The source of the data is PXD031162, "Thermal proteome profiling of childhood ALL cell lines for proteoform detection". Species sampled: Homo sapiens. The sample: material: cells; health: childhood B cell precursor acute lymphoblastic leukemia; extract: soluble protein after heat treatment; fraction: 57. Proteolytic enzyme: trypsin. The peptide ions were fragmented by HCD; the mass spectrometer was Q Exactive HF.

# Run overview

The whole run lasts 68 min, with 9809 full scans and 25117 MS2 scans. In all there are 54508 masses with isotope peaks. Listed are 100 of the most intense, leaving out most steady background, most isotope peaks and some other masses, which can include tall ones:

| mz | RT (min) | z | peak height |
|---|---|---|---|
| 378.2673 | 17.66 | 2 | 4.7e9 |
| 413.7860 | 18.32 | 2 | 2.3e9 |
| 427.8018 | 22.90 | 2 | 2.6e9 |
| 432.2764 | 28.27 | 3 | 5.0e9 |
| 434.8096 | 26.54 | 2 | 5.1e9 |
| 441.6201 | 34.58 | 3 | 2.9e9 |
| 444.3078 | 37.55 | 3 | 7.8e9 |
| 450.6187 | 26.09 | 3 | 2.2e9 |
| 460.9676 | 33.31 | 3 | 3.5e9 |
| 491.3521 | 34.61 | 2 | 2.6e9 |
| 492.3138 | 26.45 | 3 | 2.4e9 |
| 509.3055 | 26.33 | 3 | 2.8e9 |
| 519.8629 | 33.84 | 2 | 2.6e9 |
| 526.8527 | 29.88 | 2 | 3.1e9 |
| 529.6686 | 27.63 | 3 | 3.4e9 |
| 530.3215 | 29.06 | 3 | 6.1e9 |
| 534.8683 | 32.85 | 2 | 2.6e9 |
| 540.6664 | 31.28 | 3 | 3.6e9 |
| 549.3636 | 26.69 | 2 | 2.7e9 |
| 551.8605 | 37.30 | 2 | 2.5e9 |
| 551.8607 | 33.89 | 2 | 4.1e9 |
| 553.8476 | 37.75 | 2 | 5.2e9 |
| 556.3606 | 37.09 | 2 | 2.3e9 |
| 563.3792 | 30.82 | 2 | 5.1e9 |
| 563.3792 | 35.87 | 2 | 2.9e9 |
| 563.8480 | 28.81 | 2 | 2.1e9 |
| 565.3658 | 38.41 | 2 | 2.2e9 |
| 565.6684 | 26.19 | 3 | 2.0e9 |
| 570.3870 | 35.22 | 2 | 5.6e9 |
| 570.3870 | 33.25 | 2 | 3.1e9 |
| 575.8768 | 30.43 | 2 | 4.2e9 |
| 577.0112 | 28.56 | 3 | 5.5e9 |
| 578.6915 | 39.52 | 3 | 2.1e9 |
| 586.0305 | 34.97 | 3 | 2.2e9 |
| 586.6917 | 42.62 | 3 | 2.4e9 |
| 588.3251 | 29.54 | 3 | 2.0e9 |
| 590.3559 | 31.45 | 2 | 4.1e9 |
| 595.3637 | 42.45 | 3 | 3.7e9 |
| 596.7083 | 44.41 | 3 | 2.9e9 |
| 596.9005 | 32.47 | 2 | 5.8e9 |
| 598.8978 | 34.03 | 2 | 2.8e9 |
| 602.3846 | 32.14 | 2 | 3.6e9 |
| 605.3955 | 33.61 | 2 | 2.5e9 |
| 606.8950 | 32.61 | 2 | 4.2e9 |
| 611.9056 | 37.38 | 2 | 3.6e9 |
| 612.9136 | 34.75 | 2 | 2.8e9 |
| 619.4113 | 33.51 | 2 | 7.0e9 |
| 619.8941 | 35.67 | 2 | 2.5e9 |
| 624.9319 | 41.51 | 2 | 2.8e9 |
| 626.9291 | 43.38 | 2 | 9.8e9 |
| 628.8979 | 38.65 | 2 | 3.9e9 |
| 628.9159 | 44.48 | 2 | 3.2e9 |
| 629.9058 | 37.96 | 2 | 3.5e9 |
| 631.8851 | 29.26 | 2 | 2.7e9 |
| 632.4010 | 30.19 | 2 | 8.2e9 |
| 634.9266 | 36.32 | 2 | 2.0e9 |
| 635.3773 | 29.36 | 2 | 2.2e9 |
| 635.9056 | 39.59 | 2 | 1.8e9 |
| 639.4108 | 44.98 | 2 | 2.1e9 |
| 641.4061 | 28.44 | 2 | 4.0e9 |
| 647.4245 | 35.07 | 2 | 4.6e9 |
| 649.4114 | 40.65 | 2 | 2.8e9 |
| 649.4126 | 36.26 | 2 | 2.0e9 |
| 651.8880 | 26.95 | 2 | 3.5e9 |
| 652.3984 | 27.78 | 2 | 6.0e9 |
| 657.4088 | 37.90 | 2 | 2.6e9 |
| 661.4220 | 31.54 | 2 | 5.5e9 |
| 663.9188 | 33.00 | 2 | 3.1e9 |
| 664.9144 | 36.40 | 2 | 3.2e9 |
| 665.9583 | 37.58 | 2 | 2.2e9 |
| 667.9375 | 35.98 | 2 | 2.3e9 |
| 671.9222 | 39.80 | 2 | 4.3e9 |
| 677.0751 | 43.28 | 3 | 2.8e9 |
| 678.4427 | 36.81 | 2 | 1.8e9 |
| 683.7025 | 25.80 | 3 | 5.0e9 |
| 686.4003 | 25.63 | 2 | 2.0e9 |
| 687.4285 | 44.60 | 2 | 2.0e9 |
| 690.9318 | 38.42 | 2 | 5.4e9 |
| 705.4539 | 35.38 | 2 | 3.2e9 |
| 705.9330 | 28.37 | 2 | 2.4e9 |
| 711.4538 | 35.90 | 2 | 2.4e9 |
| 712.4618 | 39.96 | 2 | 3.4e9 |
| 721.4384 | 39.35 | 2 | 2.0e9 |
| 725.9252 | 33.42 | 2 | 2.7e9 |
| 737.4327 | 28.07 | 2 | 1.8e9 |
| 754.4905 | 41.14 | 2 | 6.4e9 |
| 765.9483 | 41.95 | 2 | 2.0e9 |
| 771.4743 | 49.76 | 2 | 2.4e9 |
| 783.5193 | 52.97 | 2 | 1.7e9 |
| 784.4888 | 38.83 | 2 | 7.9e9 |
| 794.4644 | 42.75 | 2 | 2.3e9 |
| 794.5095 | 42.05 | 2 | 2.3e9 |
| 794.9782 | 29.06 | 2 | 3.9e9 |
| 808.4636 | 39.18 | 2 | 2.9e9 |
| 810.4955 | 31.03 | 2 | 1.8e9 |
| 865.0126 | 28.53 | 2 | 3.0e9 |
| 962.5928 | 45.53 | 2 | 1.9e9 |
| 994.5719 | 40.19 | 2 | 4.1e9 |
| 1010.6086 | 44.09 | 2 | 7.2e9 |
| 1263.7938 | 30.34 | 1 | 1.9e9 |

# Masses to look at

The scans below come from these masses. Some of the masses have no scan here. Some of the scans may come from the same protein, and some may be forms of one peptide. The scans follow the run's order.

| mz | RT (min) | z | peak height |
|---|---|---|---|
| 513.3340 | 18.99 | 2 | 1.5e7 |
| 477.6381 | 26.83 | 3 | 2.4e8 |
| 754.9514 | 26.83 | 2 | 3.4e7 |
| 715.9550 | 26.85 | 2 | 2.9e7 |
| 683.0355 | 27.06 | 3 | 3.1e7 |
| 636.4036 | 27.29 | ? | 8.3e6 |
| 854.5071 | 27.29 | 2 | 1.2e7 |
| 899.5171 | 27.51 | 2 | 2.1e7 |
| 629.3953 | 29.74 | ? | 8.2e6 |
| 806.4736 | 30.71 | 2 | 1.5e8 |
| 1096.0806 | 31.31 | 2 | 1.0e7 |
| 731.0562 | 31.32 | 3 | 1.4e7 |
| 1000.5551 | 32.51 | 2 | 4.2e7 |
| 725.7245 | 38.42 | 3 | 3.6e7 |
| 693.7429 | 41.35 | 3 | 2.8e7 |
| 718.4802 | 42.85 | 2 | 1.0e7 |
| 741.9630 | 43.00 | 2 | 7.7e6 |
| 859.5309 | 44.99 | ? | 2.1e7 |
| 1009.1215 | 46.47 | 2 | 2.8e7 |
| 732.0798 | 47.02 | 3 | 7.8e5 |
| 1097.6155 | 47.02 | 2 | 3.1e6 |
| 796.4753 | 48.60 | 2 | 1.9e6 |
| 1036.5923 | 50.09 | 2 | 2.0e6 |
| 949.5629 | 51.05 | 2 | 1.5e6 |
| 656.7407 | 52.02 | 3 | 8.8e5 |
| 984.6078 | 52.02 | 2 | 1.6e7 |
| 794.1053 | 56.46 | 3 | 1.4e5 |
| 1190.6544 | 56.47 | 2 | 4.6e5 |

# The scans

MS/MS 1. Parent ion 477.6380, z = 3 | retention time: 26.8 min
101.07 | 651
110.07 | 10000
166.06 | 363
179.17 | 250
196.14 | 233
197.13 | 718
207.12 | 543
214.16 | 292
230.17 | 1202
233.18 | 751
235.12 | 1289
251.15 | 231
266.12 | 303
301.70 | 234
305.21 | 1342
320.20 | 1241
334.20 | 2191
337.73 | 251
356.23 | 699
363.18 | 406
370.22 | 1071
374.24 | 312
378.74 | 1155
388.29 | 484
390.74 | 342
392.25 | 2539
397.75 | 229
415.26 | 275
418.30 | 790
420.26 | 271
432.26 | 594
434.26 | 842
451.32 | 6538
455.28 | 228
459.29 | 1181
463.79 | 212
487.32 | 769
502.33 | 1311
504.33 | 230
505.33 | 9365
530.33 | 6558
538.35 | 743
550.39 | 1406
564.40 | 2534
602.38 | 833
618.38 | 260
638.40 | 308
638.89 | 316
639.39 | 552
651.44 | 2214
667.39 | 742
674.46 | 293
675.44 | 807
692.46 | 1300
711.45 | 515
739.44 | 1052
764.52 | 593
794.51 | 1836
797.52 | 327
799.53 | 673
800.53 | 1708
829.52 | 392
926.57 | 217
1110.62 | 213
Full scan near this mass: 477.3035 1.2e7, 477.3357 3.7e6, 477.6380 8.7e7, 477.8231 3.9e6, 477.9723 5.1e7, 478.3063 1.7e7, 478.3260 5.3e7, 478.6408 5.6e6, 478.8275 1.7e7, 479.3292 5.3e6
First choice: (tmtpro)-SLPHQIK(tmtpro) (0.99)
Protein: Exosome complex component RRP4 (EXOSC2, Q13868)
Peak assignments: 451.32 y1 +K(tmtpro); 564.40 y2 +I; 692.46 y3 +Q; 829.52 y4 +H; 415.26 y4++; 926.57 y5 +P; 463.79 y5++; 392.25 b1 +(tmtpro)-S; 505.33 b2 +L; 602.38 b3 +P; 739.44 b4 +H; 370.22 b4++; 434.26 b5++ +Q; 674.46 y3-H2O; 675.44 y3-NH3; 455.28 y5-NH3++; 487.32 b2-H2O; 711.45 a4; 207.12 PH-CO internal; 235.12 PH internal; 266.12 HQ internal; 363.18 PHQ internal; 101.07 imm Q; 110.07 imm H; 305.21 intact tag

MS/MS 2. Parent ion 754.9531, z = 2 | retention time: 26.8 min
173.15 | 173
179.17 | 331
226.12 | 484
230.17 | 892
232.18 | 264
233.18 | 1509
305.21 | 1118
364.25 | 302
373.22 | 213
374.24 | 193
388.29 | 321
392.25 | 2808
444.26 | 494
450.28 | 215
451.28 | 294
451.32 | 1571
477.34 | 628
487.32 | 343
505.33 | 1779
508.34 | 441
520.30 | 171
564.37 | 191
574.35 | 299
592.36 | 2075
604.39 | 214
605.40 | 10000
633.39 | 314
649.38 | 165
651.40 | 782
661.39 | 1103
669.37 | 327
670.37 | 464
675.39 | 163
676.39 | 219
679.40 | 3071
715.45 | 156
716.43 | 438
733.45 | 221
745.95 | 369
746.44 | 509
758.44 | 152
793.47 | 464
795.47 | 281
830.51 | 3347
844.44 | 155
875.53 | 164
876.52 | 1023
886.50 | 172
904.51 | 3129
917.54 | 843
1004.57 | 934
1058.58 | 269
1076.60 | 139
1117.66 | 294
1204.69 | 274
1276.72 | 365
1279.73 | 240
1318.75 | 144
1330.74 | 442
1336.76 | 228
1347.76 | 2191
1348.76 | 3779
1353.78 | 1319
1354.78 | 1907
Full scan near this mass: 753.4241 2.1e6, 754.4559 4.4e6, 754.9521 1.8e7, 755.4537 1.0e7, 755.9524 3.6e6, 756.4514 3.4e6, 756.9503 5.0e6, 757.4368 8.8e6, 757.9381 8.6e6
First choice: (tmtpro)-SISSPQPGK(tmtpro) (0.99)
Protein: Drebrin-like protein (DBNL, Q9UJU6)
Peak assignments: 451.32 y1 +K(tmtpro); 508.34 y2 +G; 605.40 y3 +P; 733.45 y4 +Q; 830.51 y5 +P; 917.54 y6 +S; 1004.57 y7 +S; 1117.66 y8 +I; 392.25 b1 +(tmtpro)-S; 505.33 b2 +I; 592.36 b3 +S; 679.40 b4 +S; 904.51 b6 +PQ; 1058.58 b8 +PG; 715.45 y4-H2O; 716.43 y4-NH3; 487.32 b2-H2O; 574.35 b3-H2O; 661.39 b4-H2O; 758.44 b5-H2O; 886.50 b6-H2O; 364.25 a1; 477.34 a2; 564.37 a3; 651.40 a4; 876.52 a6; 745.95 precursor-H2O++; 746.44 precursor-NH3++; 226.12 PQ internal; 305.21 intact tag

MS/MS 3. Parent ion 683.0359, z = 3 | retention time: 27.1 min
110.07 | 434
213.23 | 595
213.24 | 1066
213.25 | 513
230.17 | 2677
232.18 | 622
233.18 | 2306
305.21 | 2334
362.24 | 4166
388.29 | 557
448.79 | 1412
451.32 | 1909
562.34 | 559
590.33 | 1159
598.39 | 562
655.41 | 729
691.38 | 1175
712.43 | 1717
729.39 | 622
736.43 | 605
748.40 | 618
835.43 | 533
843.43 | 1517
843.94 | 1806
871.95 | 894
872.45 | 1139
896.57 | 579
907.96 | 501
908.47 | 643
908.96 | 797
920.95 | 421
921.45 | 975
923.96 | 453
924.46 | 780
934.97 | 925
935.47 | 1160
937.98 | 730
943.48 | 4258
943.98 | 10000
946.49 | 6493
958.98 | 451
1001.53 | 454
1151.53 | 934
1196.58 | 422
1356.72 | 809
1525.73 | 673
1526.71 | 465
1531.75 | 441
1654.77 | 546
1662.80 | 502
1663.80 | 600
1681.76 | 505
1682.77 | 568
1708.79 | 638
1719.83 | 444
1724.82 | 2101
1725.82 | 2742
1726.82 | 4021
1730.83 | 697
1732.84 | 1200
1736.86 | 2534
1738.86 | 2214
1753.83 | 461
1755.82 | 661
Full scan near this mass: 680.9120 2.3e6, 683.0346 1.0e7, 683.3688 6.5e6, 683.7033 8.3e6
First choice: no peptide assigned

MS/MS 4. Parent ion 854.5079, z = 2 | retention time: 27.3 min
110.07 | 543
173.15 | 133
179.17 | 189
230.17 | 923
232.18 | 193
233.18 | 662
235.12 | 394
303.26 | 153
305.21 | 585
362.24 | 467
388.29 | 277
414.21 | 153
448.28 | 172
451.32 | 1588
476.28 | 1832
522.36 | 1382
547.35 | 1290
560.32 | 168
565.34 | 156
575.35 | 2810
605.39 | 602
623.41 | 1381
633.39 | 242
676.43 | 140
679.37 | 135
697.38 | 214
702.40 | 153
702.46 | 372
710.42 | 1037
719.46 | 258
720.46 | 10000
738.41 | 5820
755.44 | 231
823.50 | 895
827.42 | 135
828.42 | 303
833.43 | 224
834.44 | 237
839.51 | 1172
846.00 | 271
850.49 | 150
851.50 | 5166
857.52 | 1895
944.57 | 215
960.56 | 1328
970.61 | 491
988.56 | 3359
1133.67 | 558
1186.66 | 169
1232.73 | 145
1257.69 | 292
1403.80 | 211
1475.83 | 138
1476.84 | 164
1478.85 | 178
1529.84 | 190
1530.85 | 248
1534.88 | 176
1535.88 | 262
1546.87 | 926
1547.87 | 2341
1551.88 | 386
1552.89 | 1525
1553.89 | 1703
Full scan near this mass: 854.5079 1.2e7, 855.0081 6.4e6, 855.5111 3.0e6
First choice: (tmtpro)-GNVYIHPTAK(tmtpro) (0.99)
Protein: Mannose-1-phosphate guanylyltransferase regulatory subunit alpha (GMPPA, Q96IJ6)
Peak assignments: 451.32 y1 +K(tmtpro); 522.36 y2 +A; 623.41 y3 +T; 720.46 y4 +P; 857.52 y5 +H; 970.61 y6 +I; 1133.67 y7 +Y; 1232.73 y8 +V; 362.24 b1 +(tmtpro)-G; 476.28 b2 +N; 575.35 b3 +V; 738.41 b4 +Y; 851.50 b5 +I; 988.56 b6 +H; 1186.66 b8 +PT; 1257.69 b9 +A; 605.39 y3-H2O; 839.51 y5-H2O; 448.28 a2; 547.35 a3; 710.42 a4; 823.50 a5; 960.56 a6; 235.12 HP internal; 414.21 YIH internal; 110.07 imm H; 305.21 intact tag

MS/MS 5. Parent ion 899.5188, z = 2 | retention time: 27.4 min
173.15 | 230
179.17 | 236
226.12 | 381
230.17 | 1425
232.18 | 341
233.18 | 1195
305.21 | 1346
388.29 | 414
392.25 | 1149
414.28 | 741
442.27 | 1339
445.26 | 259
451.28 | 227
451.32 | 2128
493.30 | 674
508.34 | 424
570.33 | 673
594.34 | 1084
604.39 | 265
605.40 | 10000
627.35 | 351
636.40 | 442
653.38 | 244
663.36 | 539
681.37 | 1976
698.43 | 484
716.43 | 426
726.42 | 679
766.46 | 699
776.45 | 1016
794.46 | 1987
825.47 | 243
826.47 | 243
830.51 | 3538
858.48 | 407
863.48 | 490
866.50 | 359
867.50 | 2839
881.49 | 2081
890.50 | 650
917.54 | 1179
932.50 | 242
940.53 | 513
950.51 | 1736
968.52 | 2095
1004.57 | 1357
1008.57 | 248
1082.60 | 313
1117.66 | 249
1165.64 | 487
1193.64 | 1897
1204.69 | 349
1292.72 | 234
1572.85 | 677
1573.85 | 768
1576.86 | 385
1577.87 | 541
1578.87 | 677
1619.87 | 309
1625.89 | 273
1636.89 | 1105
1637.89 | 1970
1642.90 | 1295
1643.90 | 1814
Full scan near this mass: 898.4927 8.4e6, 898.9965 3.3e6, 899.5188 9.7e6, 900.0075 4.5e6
Against scan 2, the neutral mass is about 289.13 Da heavier. Recurring here: scan 2's b1, y1, y2, y3, y5, y6, y7 and y8. Shifted by that mass: that scan's b2 to 794.46 (b5 here), b3 to 881.49 (b6 here), b4 to 968.52 (b7 here), b6 to 1193.64 (b9 here).
First choice: (tmtpro)-STTSISSPQPGK(tmtpro) (0.99)
Protein: Drebrin-like protein (DBNL, Q9UJU6)
Peak assignments: 451.32 y1 +K(tmtpro); 508.34 y2 +G; 605.40 y3 +P; 830.51 y5 +PQ; 917.54 y6 +S; 1004.57 y7 +S; 1117.66 y8 +I; 1204.69 y9 +S; 392.25 b1 +(tmtpro)-S; 493.30 b2 +T; 594.34 b3 +T; 681.37 b4 +S; 794.46 b5 +I; 881.49 b6 +S; 968.52 b7 +S; 1193.64 b9 +PQ; 716.43 y4-NH3; 663.36 b4-H2O; 776.45 b5-H2O; 863.48 b6-H2O; 950.51 b7-H2O; 653.38 a4; 766.46 a5; 940.53 a7; 1165.64 a9; 226.12 PQ internal; 305.21 intact tag

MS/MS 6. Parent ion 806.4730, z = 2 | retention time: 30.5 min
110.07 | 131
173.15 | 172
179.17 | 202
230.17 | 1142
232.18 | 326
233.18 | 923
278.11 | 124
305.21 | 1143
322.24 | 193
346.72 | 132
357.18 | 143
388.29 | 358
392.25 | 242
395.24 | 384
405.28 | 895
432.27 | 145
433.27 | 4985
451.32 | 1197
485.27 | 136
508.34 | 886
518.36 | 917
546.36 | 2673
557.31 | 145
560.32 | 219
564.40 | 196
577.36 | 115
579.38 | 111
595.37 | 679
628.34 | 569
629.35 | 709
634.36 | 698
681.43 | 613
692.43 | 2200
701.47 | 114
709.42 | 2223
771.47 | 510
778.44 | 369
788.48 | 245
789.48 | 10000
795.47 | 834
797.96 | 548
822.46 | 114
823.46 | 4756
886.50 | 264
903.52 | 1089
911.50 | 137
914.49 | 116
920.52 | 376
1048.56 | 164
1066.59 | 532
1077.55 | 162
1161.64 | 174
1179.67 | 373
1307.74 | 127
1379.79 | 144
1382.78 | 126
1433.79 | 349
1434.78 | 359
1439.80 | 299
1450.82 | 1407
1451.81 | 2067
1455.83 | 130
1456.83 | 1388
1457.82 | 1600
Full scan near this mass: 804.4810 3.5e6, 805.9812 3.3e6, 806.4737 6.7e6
First choice: (tmtpro)-QIYNPPSGK(tmtpro) (0.99)
Protein: Apoptosis inhibitor 5 (API5, Q9BZZ5)
Peak assignments: 451.32 y1 +K(tmtpro); 508.34 y2 +G; 595.37 y3 +S; 692.43 y4 +P; 346.72 y4++; 789.48 y5 +P; 395.24 y5++; 903.52 y6 +N; 1066.59 y7 +Y; 1179.67 y8 +I; 433.27 b1 +(tmtpro)-Q; 546.36 b2 +I; 709.42 b3 +Y; 823.46 b4 +N; 920.52 b5 +P; 577.36 y3-H2O; 771.47 y5-H2O; 886.50 y6-NH3; 405.28 a1; 518.36 a2; 681.43 a3; 795.47 a4; 797.96 precursor-NH3++; 278.11 YN internal; 305.21 intact tag

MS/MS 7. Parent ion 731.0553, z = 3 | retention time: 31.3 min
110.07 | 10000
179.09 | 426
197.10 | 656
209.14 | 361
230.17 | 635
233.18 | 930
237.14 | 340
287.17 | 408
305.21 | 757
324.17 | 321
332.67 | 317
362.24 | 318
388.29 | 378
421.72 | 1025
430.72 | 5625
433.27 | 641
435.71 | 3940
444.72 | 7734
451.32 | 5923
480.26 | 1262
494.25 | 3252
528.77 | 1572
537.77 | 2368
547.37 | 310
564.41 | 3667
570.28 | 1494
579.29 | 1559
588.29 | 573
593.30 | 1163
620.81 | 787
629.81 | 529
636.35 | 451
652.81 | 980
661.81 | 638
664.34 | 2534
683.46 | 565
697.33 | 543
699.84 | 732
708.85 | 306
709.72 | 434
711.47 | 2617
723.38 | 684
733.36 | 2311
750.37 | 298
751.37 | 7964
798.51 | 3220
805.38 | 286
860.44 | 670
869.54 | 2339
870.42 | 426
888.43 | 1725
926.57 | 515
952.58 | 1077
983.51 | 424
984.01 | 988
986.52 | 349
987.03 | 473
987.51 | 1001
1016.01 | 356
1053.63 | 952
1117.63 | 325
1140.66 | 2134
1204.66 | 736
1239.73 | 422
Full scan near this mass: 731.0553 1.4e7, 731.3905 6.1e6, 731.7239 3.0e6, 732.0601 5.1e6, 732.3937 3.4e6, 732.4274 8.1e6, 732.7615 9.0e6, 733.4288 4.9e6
First choice: (tmtpro)-GAC(cam)ASHVSTM(ox)ASFLK(tmtpro) (0.99)
Protein: Drebrin-like protein (DBNL, Q9UJU6)
Peak assignments: 451.32 y1 +K(tmtpro); 564.41 y2 +L; 711.47 y3 +F; 798.51 y4 +S; 869.54 y5 +A; 1117.63 y7 +TM(ox); 1204.66 y8 +S; 362.24 b1 +(tmtpro)-G; 433.27 b2 +A; 593.30 b3 +C(cam); 664.34 b4 +A; 751.37 b5 +S; 888.43 b6 +H; 444.72 b6++; 987.51 b7 +V; 494.25 b7++; 537.77 b8++ +S; 588.29 b9++ +T; 661.81 b10++ +M(ox); 697.33 b11++ +A; 952.58 y6-CH4SO; 1053.63 y7-CH4SO; 1140.66 y8-CH4SO; 1239.73 y9-CH4SO; 733.36 b5-H2O; 870.42 b6-H2O; 435.71 b6-H2O++; 528.77 b8-H2O++; 579.29 b9-H2O++; 652.81 b10-H2O++; 805.38 b13-H2O++; 636.35 a4; 723.38 a5; 860.44 a6; 709.72 precursor-CH4SO+++; 209.14 HV-CO internal; 237.14 HV internal; 324.17 SHV internal; 110.07 imm H; 305.21 intact tag

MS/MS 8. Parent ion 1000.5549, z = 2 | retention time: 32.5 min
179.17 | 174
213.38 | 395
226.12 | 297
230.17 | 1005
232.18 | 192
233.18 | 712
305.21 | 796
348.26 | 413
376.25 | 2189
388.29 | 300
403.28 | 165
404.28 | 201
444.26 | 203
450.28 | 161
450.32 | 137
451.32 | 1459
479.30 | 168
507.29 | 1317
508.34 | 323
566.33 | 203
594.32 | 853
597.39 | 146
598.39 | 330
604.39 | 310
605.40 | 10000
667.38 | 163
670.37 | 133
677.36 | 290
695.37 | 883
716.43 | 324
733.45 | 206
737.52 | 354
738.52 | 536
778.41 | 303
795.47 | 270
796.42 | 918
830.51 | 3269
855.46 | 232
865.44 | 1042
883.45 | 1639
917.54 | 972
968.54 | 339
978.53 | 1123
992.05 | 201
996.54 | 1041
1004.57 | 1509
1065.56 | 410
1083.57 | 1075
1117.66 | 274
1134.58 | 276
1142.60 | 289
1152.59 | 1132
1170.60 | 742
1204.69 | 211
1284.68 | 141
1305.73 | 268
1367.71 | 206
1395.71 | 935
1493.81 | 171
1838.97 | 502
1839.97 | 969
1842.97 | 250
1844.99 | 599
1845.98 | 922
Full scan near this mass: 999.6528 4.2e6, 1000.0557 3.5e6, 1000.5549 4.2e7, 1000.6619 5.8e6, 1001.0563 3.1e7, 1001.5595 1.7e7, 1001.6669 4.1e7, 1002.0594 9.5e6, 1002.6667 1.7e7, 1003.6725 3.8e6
Against scan 5, the neutral mass is about 202.07 Da heavier. Recurring here: that scan's y1, y2, y3, y5, y6, y7, y8 and y9. Moved by the same mass: that scan's b1 to 594.32 (b3 here), b2 to 695.37 (b4 here), b3 to 796.42 (b5 here), b4 to 883.45 (b6 here), b5 to 996.54 (b7 here).
First choice: (tmtpro)-AMSTTSISSPQPGK(tmtpro) (0.99)
Protein: Drebrin-like protein (DBNL, Q9UJU6)
Peak assignments: 451.32 y1 +K(tmtpro); 508.34 y2 +G; 605.40 y3 +P; 733.45 y4 +Q; 830.51 y5 +P; 917.54 y6 +S; 1004.57 y7 +S; 1117.66 y8 +I; 1204.69 y9 +S; 1305.73 y10 +T; 1493.81 y12 +ST; 376.25 b1 +(tmtpro)-A; 507.29 b2 +M; 594.32 b3 +S; 695.37 b4 +T; 796.42 b5 +T; 883.45 b6 +S; 996.54 b7 +I; 1083.57 b8 +S; 1170.60 b9 +S; 1395.71 b11 +PQ; 716.43 y4-NH3; 677.36 b4-H2O; 778.41 b5-H2O; 865.44 b6-H2O; 978.53 b7-H2O; 1065.56 b8-H2O; 1152.59 b9-H2O; 348.26 a1; 479.30 a2; 566.33 a3; 667.38 a4; 855.46 a6; 968.54 a7; 1142.60 a9; 992.05 precursor-NH3++; 226.12 PQ internal; 305.21 intact tag

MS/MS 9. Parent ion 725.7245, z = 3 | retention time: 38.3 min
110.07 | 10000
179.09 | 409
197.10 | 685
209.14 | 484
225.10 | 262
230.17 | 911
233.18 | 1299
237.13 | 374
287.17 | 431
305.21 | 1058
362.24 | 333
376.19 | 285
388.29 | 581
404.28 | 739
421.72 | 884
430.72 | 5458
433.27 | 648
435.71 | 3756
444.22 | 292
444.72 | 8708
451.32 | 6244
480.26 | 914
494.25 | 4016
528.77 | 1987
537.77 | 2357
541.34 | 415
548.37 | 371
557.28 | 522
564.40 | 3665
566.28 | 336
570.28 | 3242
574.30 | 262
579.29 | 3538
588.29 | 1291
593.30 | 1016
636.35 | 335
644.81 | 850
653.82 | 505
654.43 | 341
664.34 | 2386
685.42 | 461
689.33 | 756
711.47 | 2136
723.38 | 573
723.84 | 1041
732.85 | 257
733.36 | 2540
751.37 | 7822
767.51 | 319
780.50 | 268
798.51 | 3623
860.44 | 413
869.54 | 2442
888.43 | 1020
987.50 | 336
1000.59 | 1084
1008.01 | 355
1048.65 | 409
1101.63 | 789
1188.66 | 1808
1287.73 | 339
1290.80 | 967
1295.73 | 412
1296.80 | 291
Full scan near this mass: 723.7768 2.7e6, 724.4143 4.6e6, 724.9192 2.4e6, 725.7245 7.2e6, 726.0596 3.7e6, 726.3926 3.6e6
Compared with scan 7, the neutral mass is about 15.99 Da lighter. Recurring here: that scan's b7++, b8++, b9++, y1, y2, y3, y4 and y5. Moved by the same mass, divided by the ion's charge: that scan's b10++ to 653.82, b11++ to 689.33, y7 to 1101.63, y8 to 1188.66.
First choice: (tmtpro)-GAC(cam)ASHVSTMASFLK(tmtpro) (0.99)
Protein: Drebrin-like protein (DBNL, Q9UJU6)
Peak assignments: 451.32 y1 +K(tmtpro); 564.40 y2 +L; 711.47 y3 +F; 798.51 y4 +S; 869.54 y5 +A; 1000.59 y6 +M; 1101.63 y7 +T; 1188.66 y8 +S; 1287.73 y9 +V; 362.24 b1 +(tmtpro)-G; 433.27 b2 +A; 593.30 b3 +C(cam); 664.34 b4 +A; 751.37 b5 +S; 888.43 b6 +H; 444.72 b6++; 987.50 b7 +V; 494.25 b7++; 537.77 b8++ +S; 588.29 b9++ +T; 653.82 b10++ +M; 689.33 b11++ +A; 732.85 b12++ +S; 780.50 y4-H2O; 733.36 b5-H2O; 435.71 b6-H2O++; 528.77 b8-H2O++; 579.29 b9-H2O++; 644.81 b10-H2O++; 723.84 b12-H2O++; 636.35 a4; 723.38 a5; 860.44 a6; 197.10 SH-CO internal; 209.14 HV-CO internal; 225.10 SH internal; 237.13 HV internal; 110.07 imm H; 305.21 intact tag

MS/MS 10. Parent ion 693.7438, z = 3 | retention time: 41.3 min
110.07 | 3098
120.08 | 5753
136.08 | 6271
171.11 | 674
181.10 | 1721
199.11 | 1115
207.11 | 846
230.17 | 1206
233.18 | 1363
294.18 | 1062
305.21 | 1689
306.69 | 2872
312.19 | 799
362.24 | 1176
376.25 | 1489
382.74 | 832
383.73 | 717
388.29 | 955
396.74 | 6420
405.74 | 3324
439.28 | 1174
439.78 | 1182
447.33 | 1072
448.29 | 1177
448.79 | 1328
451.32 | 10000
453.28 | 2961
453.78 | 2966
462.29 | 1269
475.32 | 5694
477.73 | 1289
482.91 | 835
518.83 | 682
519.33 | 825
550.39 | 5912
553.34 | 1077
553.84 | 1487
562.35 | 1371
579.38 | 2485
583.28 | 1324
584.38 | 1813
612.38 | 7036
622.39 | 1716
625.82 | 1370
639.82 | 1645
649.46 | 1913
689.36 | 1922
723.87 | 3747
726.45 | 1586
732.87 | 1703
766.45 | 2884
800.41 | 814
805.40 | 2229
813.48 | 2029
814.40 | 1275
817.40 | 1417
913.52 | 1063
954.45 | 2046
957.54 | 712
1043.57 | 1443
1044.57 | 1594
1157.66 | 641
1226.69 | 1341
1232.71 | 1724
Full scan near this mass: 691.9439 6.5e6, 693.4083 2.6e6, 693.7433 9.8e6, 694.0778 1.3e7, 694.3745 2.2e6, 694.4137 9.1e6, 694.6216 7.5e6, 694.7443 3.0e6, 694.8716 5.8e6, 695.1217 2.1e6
First choice: (tmtpro)-GIHPTIISE(me)SFQK(tmtpro) (0.75)
Protein: T-complex protein 1 subunit delta (CCT4, P50991), if the peptide is right
Peak assignments: 451.32 y1 +K(tmtpro); 579.38 y2 +Q; 726.45 y3 +F; 813.48 y4 +S; 1043.57 y6 +SE(me); 362.24 b1 +(tmtpro)-G; 475.32 b2 +I; 612.38 b3 +H; 306.69 b3++; 405.74 b5++ +PT; 462.29 b6++ +I; 518.83 b7++ +I; 396.74 b5-H2O++; 453.28 b6-H2O++; 553.34 b8-H2O++; 447.33 a2; 584.38 a3; 171.11 PT-CO internal; 181.10 PT-H2O internal; 199.11 PT internal; 294.18 PTI-H2O internal; 312.19 PTI internal; 110.07 imm H; 120.08 imm F; 305.21 intact tag; 453.78 b6-H2O++ iso1; 519.33 b7++ iso1; 553.84 b8-H2O++ iso1; 1044.57 y6 iso1

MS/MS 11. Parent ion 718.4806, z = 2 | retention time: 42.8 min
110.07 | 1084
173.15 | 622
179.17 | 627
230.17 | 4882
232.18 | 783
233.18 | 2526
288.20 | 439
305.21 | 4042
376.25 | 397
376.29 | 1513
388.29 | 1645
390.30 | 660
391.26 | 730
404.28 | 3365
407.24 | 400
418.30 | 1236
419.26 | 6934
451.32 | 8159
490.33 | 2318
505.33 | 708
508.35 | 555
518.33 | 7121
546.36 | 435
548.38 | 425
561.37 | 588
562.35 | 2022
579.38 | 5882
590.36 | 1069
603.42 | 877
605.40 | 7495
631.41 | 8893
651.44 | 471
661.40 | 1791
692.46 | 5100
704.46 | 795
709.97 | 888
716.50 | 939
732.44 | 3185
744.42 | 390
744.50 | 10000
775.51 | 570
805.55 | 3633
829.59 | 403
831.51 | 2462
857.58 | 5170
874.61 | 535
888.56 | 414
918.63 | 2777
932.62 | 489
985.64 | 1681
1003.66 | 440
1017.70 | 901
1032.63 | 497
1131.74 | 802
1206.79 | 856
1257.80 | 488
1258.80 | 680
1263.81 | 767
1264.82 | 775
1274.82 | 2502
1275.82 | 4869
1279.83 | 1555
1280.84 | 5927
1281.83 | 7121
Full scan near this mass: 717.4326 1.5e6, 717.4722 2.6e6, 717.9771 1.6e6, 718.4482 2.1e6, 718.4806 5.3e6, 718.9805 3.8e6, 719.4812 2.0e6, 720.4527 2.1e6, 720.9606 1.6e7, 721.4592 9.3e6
First choice: (tmtpro)-NVLLIQK(tmtpro) (0.99)
Protein: T-complex protein 1 subunit delta (CCT4, P50991)
Peak assignments: 451.32 y1 +K(tmtpro); 579.38 y2 +Q; 692.46 y3 +I; 805.55 y4 +L; 918.63 y5 +L; 1017.70 y6 +V; 419.26 b1 +(tmtpro)-N; 518.33 b2 +V; 631.41 b3 +L; 744.50 b4 +L; 857.58 b5 +I; 985.64 b6 +Q; 561.37 y2-H2O; 562.35 y2-NH3; 391.26 a1; 490.33 a2; 603.42 a3; 716.50 a4; 829.59 a5; 709.97 precursor-NH3++; 305.21 intact tag

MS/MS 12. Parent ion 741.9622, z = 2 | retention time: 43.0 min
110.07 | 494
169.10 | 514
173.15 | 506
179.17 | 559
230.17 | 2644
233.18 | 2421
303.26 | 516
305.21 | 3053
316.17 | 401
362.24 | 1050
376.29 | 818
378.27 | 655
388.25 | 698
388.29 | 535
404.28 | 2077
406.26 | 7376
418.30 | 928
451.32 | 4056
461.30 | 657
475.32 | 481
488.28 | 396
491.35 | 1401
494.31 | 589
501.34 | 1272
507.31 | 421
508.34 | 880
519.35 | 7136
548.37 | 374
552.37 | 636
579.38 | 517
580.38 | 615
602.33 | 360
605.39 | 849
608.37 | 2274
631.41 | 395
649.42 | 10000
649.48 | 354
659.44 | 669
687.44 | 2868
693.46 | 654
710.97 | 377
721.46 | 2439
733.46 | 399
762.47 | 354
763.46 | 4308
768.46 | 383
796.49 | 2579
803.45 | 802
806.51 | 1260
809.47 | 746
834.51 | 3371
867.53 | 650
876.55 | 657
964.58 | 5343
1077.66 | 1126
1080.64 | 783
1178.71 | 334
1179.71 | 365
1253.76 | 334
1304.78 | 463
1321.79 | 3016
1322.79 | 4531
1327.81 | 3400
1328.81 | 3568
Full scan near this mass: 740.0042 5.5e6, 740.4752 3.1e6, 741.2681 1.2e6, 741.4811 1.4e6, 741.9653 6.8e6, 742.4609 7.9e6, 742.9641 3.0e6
First choice: (tmtpro)-TLPAFPTK(tmtpro) (0.99)
Protein: FERM domain-containing protein 4B (FRMD4B, Q9Y2L6)
Peak assignments: 451.32 y1 +K(tmtpro); 552.37 y2 +T; 649.42 y3 +P; 796.49 y4 +F; 867.53 y5 +A; 964.58 y6 +P; 1077.66 y7 +L; 406.26 b1 +(tmtpro)-T; 519.35 b2 +L; 687.44 b4 +PA; 834.51 b5 +F; 631.41 y3-H2O; 501.34 b2-H2O; 378.27 a1; 491.35 a2; 659.44 a4; 806.51 a5; 733.46 precursor-NH3++; 169.10 PA internal; 316.17 PAF internal; 305.21 intact tag
Another precursor seems to contribute: (tmtpro)-VGFLPSAGK(tmtpro)/2 at m/z 742.46, with 461.30 b2; 508.34 y2; 579.38 y3; 608.37 b3; 721.46 b4; 763.46 y5; 876.55 y6; 1080.64 y8

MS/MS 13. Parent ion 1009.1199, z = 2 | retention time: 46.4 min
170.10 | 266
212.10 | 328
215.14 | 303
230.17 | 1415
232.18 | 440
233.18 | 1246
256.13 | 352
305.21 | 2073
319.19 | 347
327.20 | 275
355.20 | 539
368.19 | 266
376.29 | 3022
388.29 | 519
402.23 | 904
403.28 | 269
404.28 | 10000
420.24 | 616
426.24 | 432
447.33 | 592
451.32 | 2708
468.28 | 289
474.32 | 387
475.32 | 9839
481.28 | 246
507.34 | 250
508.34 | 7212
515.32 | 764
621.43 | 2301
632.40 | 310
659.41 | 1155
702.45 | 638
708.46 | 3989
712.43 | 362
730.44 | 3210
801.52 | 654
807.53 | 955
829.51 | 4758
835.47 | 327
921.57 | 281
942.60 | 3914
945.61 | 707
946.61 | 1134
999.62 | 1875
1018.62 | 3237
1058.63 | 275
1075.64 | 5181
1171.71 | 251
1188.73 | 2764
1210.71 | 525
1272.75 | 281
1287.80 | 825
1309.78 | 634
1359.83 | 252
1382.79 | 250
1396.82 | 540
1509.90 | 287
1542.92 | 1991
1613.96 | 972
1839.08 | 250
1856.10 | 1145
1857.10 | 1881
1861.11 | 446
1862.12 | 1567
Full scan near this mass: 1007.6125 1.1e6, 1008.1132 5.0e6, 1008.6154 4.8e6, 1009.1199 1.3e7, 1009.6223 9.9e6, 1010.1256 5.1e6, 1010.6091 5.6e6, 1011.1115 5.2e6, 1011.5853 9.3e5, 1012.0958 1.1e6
First choice: (tmtpro)-VAPSAVLGPNVSIGK(tmtpro) (0.99)
Protein: Mannose-1-phosphate guanylyltransferase regulatory subunit alpha (GMPPA, Q96IJ6)
Peak assignments: 451.32 y1 +K(tmtpro); 508.34 y2 +G; 621.43 y3 +I; 708.46 y4 +S; 807.53 y5 +V; 921.57 y6 +N; 1018.62 y7 +P; 1075.64 y8 +G; 1188.73 y9 +L; 1287.80 y10 +V; 1542.92 y13 +PSA; 1613.96 y14 +A; 404.28 b1 +(tmtpro)-V; 475.32 b2 +A; 659.41 b4 +PS; 730.44 b5 +A; 829.51 b6 +V; 942.60 b7 +L; 999.62 b8 +G; 1210.71 b10 +PN; 1309.78 b11 +V; 1396.82 b12 +S; 1509.90 b13 +I; 1058.63 y8-NH3; 1171.71 y9-NH3; 712.43 b5-H2O; 376.29 a1; 447.33 a2; 702.45 a5; 801.52 a6; 212.10 PN internal; 256.13 APS internal; 355.20 PSAV internal; 368.19 GPNV internal; 468.28 PSAVL internal; 305.21 intact tag

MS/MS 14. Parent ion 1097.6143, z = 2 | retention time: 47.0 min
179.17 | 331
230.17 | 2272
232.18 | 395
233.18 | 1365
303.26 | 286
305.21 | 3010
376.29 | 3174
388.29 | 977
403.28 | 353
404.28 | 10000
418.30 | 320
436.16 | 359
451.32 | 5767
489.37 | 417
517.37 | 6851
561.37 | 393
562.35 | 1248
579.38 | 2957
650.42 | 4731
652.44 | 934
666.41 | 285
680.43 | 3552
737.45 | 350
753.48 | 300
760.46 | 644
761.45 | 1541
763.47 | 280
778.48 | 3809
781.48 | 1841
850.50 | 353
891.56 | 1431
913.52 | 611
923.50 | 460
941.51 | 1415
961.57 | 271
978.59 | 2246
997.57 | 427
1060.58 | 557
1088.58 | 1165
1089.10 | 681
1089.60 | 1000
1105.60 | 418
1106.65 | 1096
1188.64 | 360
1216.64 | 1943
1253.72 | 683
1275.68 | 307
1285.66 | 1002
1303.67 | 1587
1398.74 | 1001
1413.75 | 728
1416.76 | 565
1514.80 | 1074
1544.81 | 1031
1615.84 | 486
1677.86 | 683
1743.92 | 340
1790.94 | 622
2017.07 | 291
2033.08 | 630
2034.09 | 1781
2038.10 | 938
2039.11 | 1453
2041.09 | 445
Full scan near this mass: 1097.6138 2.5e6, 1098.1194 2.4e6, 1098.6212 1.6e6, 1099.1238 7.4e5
First choice: (tmtpro)-VLYTC(cam)FQSIQAQK(tmtpro) (0.99)
Protein: Lys-63-specific deubiquitinase BRCC36 (BRCC3, P46736)
Peak assignments: 451.32 y1 +K(tmtpro); 579.38 y2 +Q; 650.42 y3 +A; 778.48 y4 +Q; 891.56 y5 +I; 978.59 y6 +S; 1106.65 y7 +Q; 1253.72 y8 +F; 1413.75 y9 +C(cam); 1514.80 y10 +T; 1677.86 y11 +Y; 1790.94 y12 +L; 404.28 b1 +(tmtpro)-V; 517.37 b2 +L; 680.43 b3 +Y; 781.48 b4 +T; 941.51 b5 +C(cam); 1088.58 b6 +F; 1216.64 b7 +Q; 1303.67 b8 +S; 1416.76 b9 +I; 1544.81 b10 +Q; 1615.84 b11 +A; 1743.92 b12 +Q; 561.37 y2-H2O; 562.35 y2-NH3; 760.46 y4-H2O; 761.45 y4-NH3; 961.57 y6-NH3; 763.47 b4-H2O; 923.50 b5-H2O; 1285.66 b8-H2O; 1398.74 b9-H2O; 376.29 a1; 489.37 a2; 652.44 a3; 753.48 a4; 913.52 a5; 1060.58 a6; 1188.64 a7; 1275.68 a8; 1089.10 precursor-NH3++; 436.16 C(cam)FQ internal; 305.21 intact tag; 1089.60 precursor-NH3++ iso1

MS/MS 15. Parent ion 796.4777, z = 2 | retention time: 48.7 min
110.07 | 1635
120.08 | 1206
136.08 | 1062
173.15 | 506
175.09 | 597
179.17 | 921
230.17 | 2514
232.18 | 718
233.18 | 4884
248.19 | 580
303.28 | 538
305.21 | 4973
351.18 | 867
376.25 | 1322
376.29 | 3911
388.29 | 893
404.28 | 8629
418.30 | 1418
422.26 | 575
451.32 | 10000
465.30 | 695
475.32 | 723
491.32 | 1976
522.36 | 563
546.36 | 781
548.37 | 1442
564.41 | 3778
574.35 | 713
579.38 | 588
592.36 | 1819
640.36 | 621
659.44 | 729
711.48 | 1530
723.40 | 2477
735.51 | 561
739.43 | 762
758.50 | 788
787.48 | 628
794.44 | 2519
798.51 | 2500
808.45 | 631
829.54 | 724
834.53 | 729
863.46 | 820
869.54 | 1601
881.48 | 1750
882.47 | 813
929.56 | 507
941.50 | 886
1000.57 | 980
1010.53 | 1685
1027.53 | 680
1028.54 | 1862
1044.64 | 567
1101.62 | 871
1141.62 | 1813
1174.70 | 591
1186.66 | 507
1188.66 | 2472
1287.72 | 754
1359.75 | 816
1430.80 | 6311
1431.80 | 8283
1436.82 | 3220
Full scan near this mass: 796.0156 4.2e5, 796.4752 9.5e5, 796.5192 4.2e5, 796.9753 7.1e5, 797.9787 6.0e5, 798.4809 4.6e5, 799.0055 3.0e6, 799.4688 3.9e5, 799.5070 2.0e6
Relative to scan 9, the neutral mass is about 583.21 Da lighter. The peaks in common include scan 9's y1, y2, y3, y4, y5, y7 and y8. Shifted by that mass: scan 9's b7 to 404.28 (b1 here).
First choice: (tmtpro)-VSTMASFLK(tmtpro) (0.99)
Protein: Drebrin-like protein (DBNL, Q9UJU6)
Peak assignments: 451.32 y1 +K(tmtpro); 564.41 y2 +L; 711.48 y3 +F; 798.51 y4 +S; 869.54 y5 +A; 1101.62 y7 +TM; 1188.66 y8 +S; 404.28 b1 +(tmtpro)-V; 491.32 b2 +S; 592.36 b3 +T; 723.40 b4 +M; 794.44 b5 +A; 881.48 b6 +S; 1028.54 b7 +F; 1141.62 b8 +L; 574.35 b3-H2O; 863.46 b6-H2O; 1010.53 b7-H2O; 376.29 a1; 120.08 imm F; 305.21 intact tag

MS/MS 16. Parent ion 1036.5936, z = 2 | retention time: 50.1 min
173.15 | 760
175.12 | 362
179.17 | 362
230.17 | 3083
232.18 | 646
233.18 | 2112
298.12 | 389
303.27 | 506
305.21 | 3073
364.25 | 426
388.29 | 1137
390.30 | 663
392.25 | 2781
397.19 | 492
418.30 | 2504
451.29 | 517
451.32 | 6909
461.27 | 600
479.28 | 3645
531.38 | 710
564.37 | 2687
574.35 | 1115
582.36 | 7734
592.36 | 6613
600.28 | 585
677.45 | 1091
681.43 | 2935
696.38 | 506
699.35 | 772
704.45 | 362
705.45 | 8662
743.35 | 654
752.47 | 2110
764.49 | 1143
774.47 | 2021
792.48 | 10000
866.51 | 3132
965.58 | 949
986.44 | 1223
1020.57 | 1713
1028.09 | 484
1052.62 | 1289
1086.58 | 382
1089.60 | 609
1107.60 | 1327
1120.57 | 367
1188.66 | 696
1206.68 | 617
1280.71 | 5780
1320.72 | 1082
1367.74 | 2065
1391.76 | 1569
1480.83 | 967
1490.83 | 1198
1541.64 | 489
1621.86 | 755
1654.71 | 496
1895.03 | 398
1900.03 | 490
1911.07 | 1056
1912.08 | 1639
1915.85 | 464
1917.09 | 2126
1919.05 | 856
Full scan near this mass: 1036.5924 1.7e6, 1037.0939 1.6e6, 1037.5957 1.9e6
First choice: (tmtpro)-SSLLSPMSVNAVMK(tmtpro) (0.99)
Protein: T-complex protein 1 subunit delta (CCT4, P50991)
Peak assignments: 451.32 y1 +K(tmtpro); 582.36 y2 +M; 681.43 y3 +V; 752.47 y4 +A; 866.51 y5 +N; 965.58 y6 +V; 1052.62 y7 +S; 1280.71 y9 +PM; 1367.74 y10 +S; 1480.83 y11 +L; 392.25 b1 +(tmtpro)-S; 479.28 b2 +S; 592.36 b3 +L; 705.45 b4 +L; 792.48 b5 +S; 1020.57 b7 +PM; 1107.60 b8 +S; 1206.68 b9 +V; 1320.72 b10 +N; 1391.76 b11 +A; 1490.83 b12 +V; 1621.86 b13 +M; 461.27 b2-H2O; 574.35 b3-H2O; 774.47 b5-H2O; 1089.60 b8-H2O; 1188.66 b9-H2O; 364.25 a1; 451.29 a2; 564.37 a3; 677.45 a4; 764.49 a5; 1028.09 precursor-NH3++; 600.28 PMSVNA internal; 305.21 intact tag

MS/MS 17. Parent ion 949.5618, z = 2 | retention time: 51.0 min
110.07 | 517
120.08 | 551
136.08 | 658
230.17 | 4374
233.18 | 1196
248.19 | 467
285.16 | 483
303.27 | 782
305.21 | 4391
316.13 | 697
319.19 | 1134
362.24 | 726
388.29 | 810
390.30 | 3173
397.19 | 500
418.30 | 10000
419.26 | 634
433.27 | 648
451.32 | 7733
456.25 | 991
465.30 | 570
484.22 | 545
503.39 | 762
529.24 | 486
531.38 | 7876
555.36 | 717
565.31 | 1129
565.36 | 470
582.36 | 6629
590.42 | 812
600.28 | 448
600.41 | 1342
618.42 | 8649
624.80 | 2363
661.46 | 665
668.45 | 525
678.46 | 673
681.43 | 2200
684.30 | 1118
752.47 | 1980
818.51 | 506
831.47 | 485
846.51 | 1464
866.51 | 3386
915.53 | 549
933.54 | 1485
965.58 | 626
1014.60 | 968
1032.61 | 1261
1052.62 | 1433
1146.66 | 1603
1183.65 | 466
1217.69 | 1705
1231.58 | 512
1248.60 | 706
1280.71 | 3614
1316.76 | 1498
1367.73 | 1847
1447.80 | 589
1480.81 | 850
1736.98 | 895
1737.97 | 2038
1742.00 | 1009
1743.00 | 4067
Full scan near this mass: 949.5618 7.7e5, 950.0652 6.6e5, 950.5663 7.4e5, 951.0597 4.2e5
Compared with scan 16, this peptide measures about 174.06 Da lighter. Recurring here: that scan's y3, y4, y5, y6, y7, y9, y10 and y11. Shifted by that mass: scan 16's b3 to 418.30 (b1 here), b4 to 531.38 (b2 here), b5 to 618.42 (b3 here), b7 to 846.51 (b5 here), b8 to 933.54 (b6 here).
First choice: (tmtpro)-LLSPMSVNAVMK(tmtpro) (0.99)
Protein: T-complex protein 1 subunit delta (CCT4, P50991)
Peak assignments: 451.32 y1 +K(tmtpro); 582.36 y2 +M; 681.43 y3 +V; 752.47 y4 +A; 866.51 y5 +N; 965.58 y6 +V; 1052.62 y7 +S; 1183.65 y8 +M; 1280.71 y9 +P; 1367.73 y10 +S; 1480.81 y11 +L; 418.30 b1 +(tmtpro)-L; 531.38 b2 +L; 618.42 b3 +S; 846.51 b5 +PM; 933.54 b6 +S; 1032.61 b7 +V; 1146.66 b8 +N; 1217.69 b9 +A; 1316.76 b10 +V; 1447.80 b11 +M; 600.41 b3-H2O; 915.53 b6-H2O; 1014.60 b7-H2O; 390.30 a1; 503.39 a2; 590.42 a3; 818.51 a5; 285.16 VNA internal; 316.13 SPM internal; 529.24 PMSVN internal; 600.28 PMSVNA internal; 305.21 intact tag

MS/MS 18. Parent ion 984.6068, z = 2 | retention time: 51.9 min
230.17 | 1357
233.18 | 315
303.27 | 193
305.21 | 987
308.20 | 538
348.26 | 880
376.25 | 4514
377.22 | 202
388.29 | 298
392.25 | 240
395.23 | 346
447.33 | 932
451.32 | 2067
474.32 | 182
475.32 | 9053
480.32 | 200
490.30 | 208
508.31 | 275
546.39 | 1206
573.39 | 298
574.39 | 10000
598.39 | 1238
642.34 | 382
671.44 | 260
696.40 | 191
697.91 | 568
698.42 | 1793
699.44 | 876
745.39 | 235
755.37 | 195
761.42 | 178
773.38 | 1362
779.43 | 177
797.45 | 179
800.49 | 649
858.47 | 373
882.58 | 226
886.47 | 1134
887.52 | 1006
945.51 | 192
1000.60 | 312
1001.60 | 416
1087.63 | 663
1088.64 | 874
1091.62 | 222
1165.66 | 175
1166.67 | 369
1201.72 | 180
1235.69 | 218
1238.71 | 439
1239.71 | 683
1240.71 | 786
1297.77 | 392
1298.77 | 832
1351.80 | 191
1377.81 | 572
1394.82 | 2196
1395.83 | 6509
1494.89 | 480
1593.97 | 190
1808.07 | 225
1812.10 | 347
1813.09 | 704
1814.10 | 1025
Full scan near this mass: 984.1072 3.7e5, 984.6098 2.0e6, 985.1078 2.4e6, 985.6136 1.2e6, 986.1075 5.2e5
First choice: (tmtpro)-AVVPPISLSTTFK(tmtpro) (0.99)
Protein: Cystathionine gamma-lyase (CTH, P32929)
Peak assignments: 451.32 y1 +K(tmtpro); 598.39 y2 +F; 699.44 y3 +T; 800.49 y4 +T; 887.52 y5 +S; 1000.60 y6 +L; 1087.63 y7 +S; 1297.77 y9 +PI; 1394.82 y10 +P; 697.91 y10++; 376.25 b1 +(tmtpro)-A; 475.32 b2 +V; 574.39 b3 +V; 671.44 b4 +P; 348.26 a1; 447.33 a2; 546.39 a3; 308.20 PPI internal; 395.23 PPIS internal; 508.31 PPISL internal; 305.21 intact tag; 1088.64 y7 iso1

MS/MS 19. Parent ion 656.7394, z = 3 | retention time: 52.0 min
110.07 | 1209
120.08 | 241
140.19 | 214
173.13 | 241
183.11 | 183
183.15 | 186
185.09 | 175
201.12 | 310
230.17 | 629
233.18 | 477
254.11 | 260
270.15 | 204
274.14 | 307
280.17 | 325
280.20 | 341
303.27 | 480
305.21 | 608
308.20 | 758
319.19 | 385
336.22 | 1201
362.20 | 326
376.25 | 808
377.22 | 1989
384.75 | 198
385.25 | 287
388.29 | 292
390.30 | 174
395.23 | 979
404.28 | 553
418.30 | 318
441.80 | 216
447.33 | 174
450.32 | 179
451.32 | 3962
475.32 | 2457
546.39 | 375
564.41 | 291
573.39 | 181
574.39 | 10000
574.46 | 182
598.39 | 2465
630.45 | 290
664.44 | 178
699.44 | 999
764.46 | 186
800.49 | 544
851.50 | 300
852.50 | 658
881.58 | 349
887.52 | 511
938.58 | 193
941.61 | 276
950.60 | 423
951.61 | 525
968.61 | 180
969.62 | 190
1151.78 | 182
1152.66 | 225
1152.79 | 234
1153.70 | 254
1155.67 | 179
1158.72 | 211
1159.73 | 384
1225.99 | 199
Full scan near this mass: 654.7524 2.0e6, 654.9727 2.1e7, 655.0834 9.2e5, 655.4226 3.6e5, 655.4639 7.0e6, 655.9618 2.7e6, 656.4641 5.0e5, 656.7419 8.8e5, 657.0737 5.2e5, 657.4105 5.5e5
The same neutral mass as scan 18, at another charge and at about the same time. The peaks in common include scan 18's b1, b2, b3, y1, y2, y3, y4 and y5.
First choice: (tmtpro)-AVVPPISLSTTFK(tmtpro) (0.99)
Protein: Cystathionine gamma-lyase (CTH, P32929)
Peak assignments: 451.32 y1 +K(tmtpro); 598.39 y2 +F; 699.44 y3 +T; 800.49 y4 +T; 887.52 y5 +S; 376.25 b1 +(tmtpro)-A; 475.32 b2 +V; 574.39 b3 +V; 881.58 b6 +PPI; 968.61 b7 +S; 950.60 b7-H2O; 447.33 a2; 546.39 a3; 173.13 IS-CO internal; 183.11 IS-H2O internal; 201.12 IS internal; 308.20 PPI internal; 395.23 PPIS internal; 120.08 imm F; 305.21 intact tag; 969.62 b7 iso1

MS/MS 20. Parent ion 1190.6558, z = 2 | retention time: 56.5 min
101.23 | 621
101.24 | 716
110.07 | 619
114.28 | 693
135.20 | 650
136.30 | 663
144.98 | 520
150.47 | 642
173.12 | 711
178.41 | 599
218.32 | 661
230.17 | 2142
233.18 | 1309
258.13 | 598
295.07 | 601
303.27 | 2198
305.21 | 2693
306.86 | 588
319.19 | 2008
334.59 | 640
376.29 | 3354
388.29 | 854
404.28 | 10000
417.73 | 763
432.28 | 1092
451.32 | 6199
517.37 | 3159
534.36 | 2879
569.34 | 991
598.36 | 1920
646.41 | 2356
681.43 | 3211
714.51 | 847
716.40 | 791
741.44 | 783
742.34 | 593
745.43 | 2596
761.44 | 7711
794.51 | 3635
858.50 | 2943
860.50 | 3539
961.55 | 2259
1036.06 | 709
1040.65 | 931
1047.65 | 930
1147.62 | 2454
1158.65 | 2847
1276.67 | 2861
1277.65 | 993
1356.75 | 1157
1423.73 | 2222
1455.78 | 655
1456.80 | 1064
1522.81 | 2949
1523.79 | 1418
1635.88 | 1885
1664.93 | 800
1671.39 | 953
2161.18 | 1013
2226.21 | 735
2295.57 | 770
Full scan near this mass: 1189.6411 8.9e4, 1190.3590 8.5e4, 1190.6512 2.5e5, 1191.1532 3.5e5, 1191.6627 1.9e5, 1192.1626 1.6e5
First choice: (tmtpro)-VLEDVTGEEFVLFM(ox)K(tmtpro) (0.99)
Protein: Apoptosis inhibitor 5 (API5, Q9BZZ5)
Peak assignments: 451.32 y1 +K(tmtpro); 598.36 y2 +M(ox); 745.43 y3 +F; 858.50 y4 +L; 404.28 b1 +(tmtpro)-V; 517.37 b2 +L; 646.41 b3 +E; 761.44 b4 +D; 860.50 b5 +V; 961.55 b6 +T; 1147.62 b8 +GE; 1276.67 b9 +E; 1423.73 b10 +F; 1522.81 b11 +V; 1635.88 b12 +L; 534.36 y2-CH4SO; 681.43 y3-CH4SO; 794.51 y4-CH4SO; 1040.65 y6-CH4SO; 1456.80 y10-CH4SO; 376.29 a1; 1158.65 precursor-CH4SO++; 305.21 intact tag

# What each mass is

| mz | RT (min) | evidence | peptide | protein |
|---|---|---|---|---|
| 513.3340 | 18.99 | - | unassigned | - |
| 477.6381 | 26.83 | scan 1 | (tmtpro)-SLPHQIK(tmtpro) | EXOSC2 |
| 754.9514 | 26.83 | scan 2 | (tmtpro)-SISSPQPGK(tmtpro) | DBNL |
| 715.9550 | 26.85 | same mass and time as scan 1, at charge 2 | (tmtpro)-SLPHQIK(tmtpro) | EXOSC2 |
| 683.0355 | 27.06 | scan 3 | unassigned | - |
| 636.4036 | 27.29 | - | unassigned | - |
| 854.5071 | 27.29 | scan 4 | (tmtpro)-GNVYIHPTAK(tmtpro) | GMPPA |
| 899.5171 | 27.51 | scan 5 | (tmtpro)-STTSISSPQPGK(tmtpro) | DBNL |
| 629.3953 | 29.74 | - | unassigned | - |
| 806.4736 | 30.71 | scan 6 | (tmtpro)-QIYNPPSGK(tmtpro) | API5 |
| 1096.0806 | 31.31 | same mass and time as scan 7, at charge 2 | (tmtpro)-GAC(cam)ASHVSTM(ox)ASFLK(tmtpro) | DBNL |
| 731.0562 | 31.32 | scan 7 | (tmtpro)-GAC(cam)ASHVSTM(ox)ASFLK(tmtpro) | DBNL |
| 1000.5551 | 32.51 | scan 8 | (tmtpro)-AMSTTSISSPQPGK(tmtpro) | DBNL |
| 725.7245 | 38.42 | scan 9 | (tmtpro)-GAC(cam)ASHVSTMASFLK(tmtpro) | DBNL |
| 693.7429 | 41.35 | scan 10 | (tmtpro)-GIHPTIISE(me)SFQK(tmtpro) (uncertain) | CCT4, if the peptide is right |
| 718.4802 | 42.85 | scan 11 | (tmtpro)-NVLLIQK(tmtpro) | CCT4 |
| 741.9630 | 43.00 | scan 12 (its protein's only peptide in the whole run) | (tmtpro)-TLPAFPTK(tmtpro) | FRMD4B (rests on one peptide) |
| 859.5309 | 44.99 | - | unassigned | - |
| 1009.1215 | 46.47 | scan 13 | (tmtpro)-VAPSAVLGPNVSIGK(tmtpro) | GMPPA |
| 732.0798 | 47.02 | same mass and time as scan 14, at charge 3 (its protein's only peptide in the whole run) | (tmtpro)-VLYTC(cam)FQSIQAQK(tmtpro) | BRCC3 (rests on one peptide) |
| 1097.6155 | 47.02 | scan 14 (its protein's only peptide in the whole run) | (tmtpro)-VLYTC(cam)FQSIQAQK(tmtpro) | BRCC3 (rests on one peptide) |
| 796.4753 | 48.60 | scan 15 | (tmtpro)-VSTMASFLK(tmtpro) | DBNL |
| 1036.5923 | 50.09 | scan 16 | (tmtpro)-SSLLSPMSVNAVMK(tmtpro) | CCT4 |
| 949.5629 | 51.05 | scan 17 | (tmtpro)-LLSPMSVNAVMK(tmtpro) | CCT4 |
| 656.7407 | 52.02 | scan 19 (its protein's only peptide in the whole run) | (tmtpro)-AVVPPISLSTTFK(tmtpro) | CTH (rests on one peptide) |
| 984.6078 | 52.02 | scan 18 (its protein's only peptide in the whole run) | (tmtpro)-AVVPPISLSTTFK(tmtpro) | CTH (rests on one peptide) |
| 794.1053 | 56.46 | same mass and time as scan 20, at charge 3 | (tmtpro)-VLEDVTGEEFVLFM(ox)K(tmtpro) | API5 |
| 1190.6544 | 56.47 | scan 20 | (tmtpro)-VLEDVTGEEFVLFM(ox)K(tmtpro) | API5 |

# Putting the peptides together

- Scans 2, 5, 7, 8, 9 and 15: 5 peptides of Drebrin-like protein (DBNL, Q9UJU6). These scans cover residues 95-109 and 267-280 of its 430 residues.
- Scans 4 and 13: 2 peptides of Mannose-1-phosphate guanylyltransferase regulatory subunit alpha (GMPPA, Q96IJ6). These scans cover residues 285-309 of its 420 residues.
- Scans 6 and 20: 2 peptides of Apoptosis inhibitor 5 (API5, Q9BZZ5). These scans cover residues 182-196 and 479-487 of its 524 residues.
- Scans 11, 16 and 17: 3 peptides of T-complex protein 1 subunit delta (CCT4, P50991). These scans cover residues 180-193 and 296-302 of its 539 residues. Scan 10 may belong here too.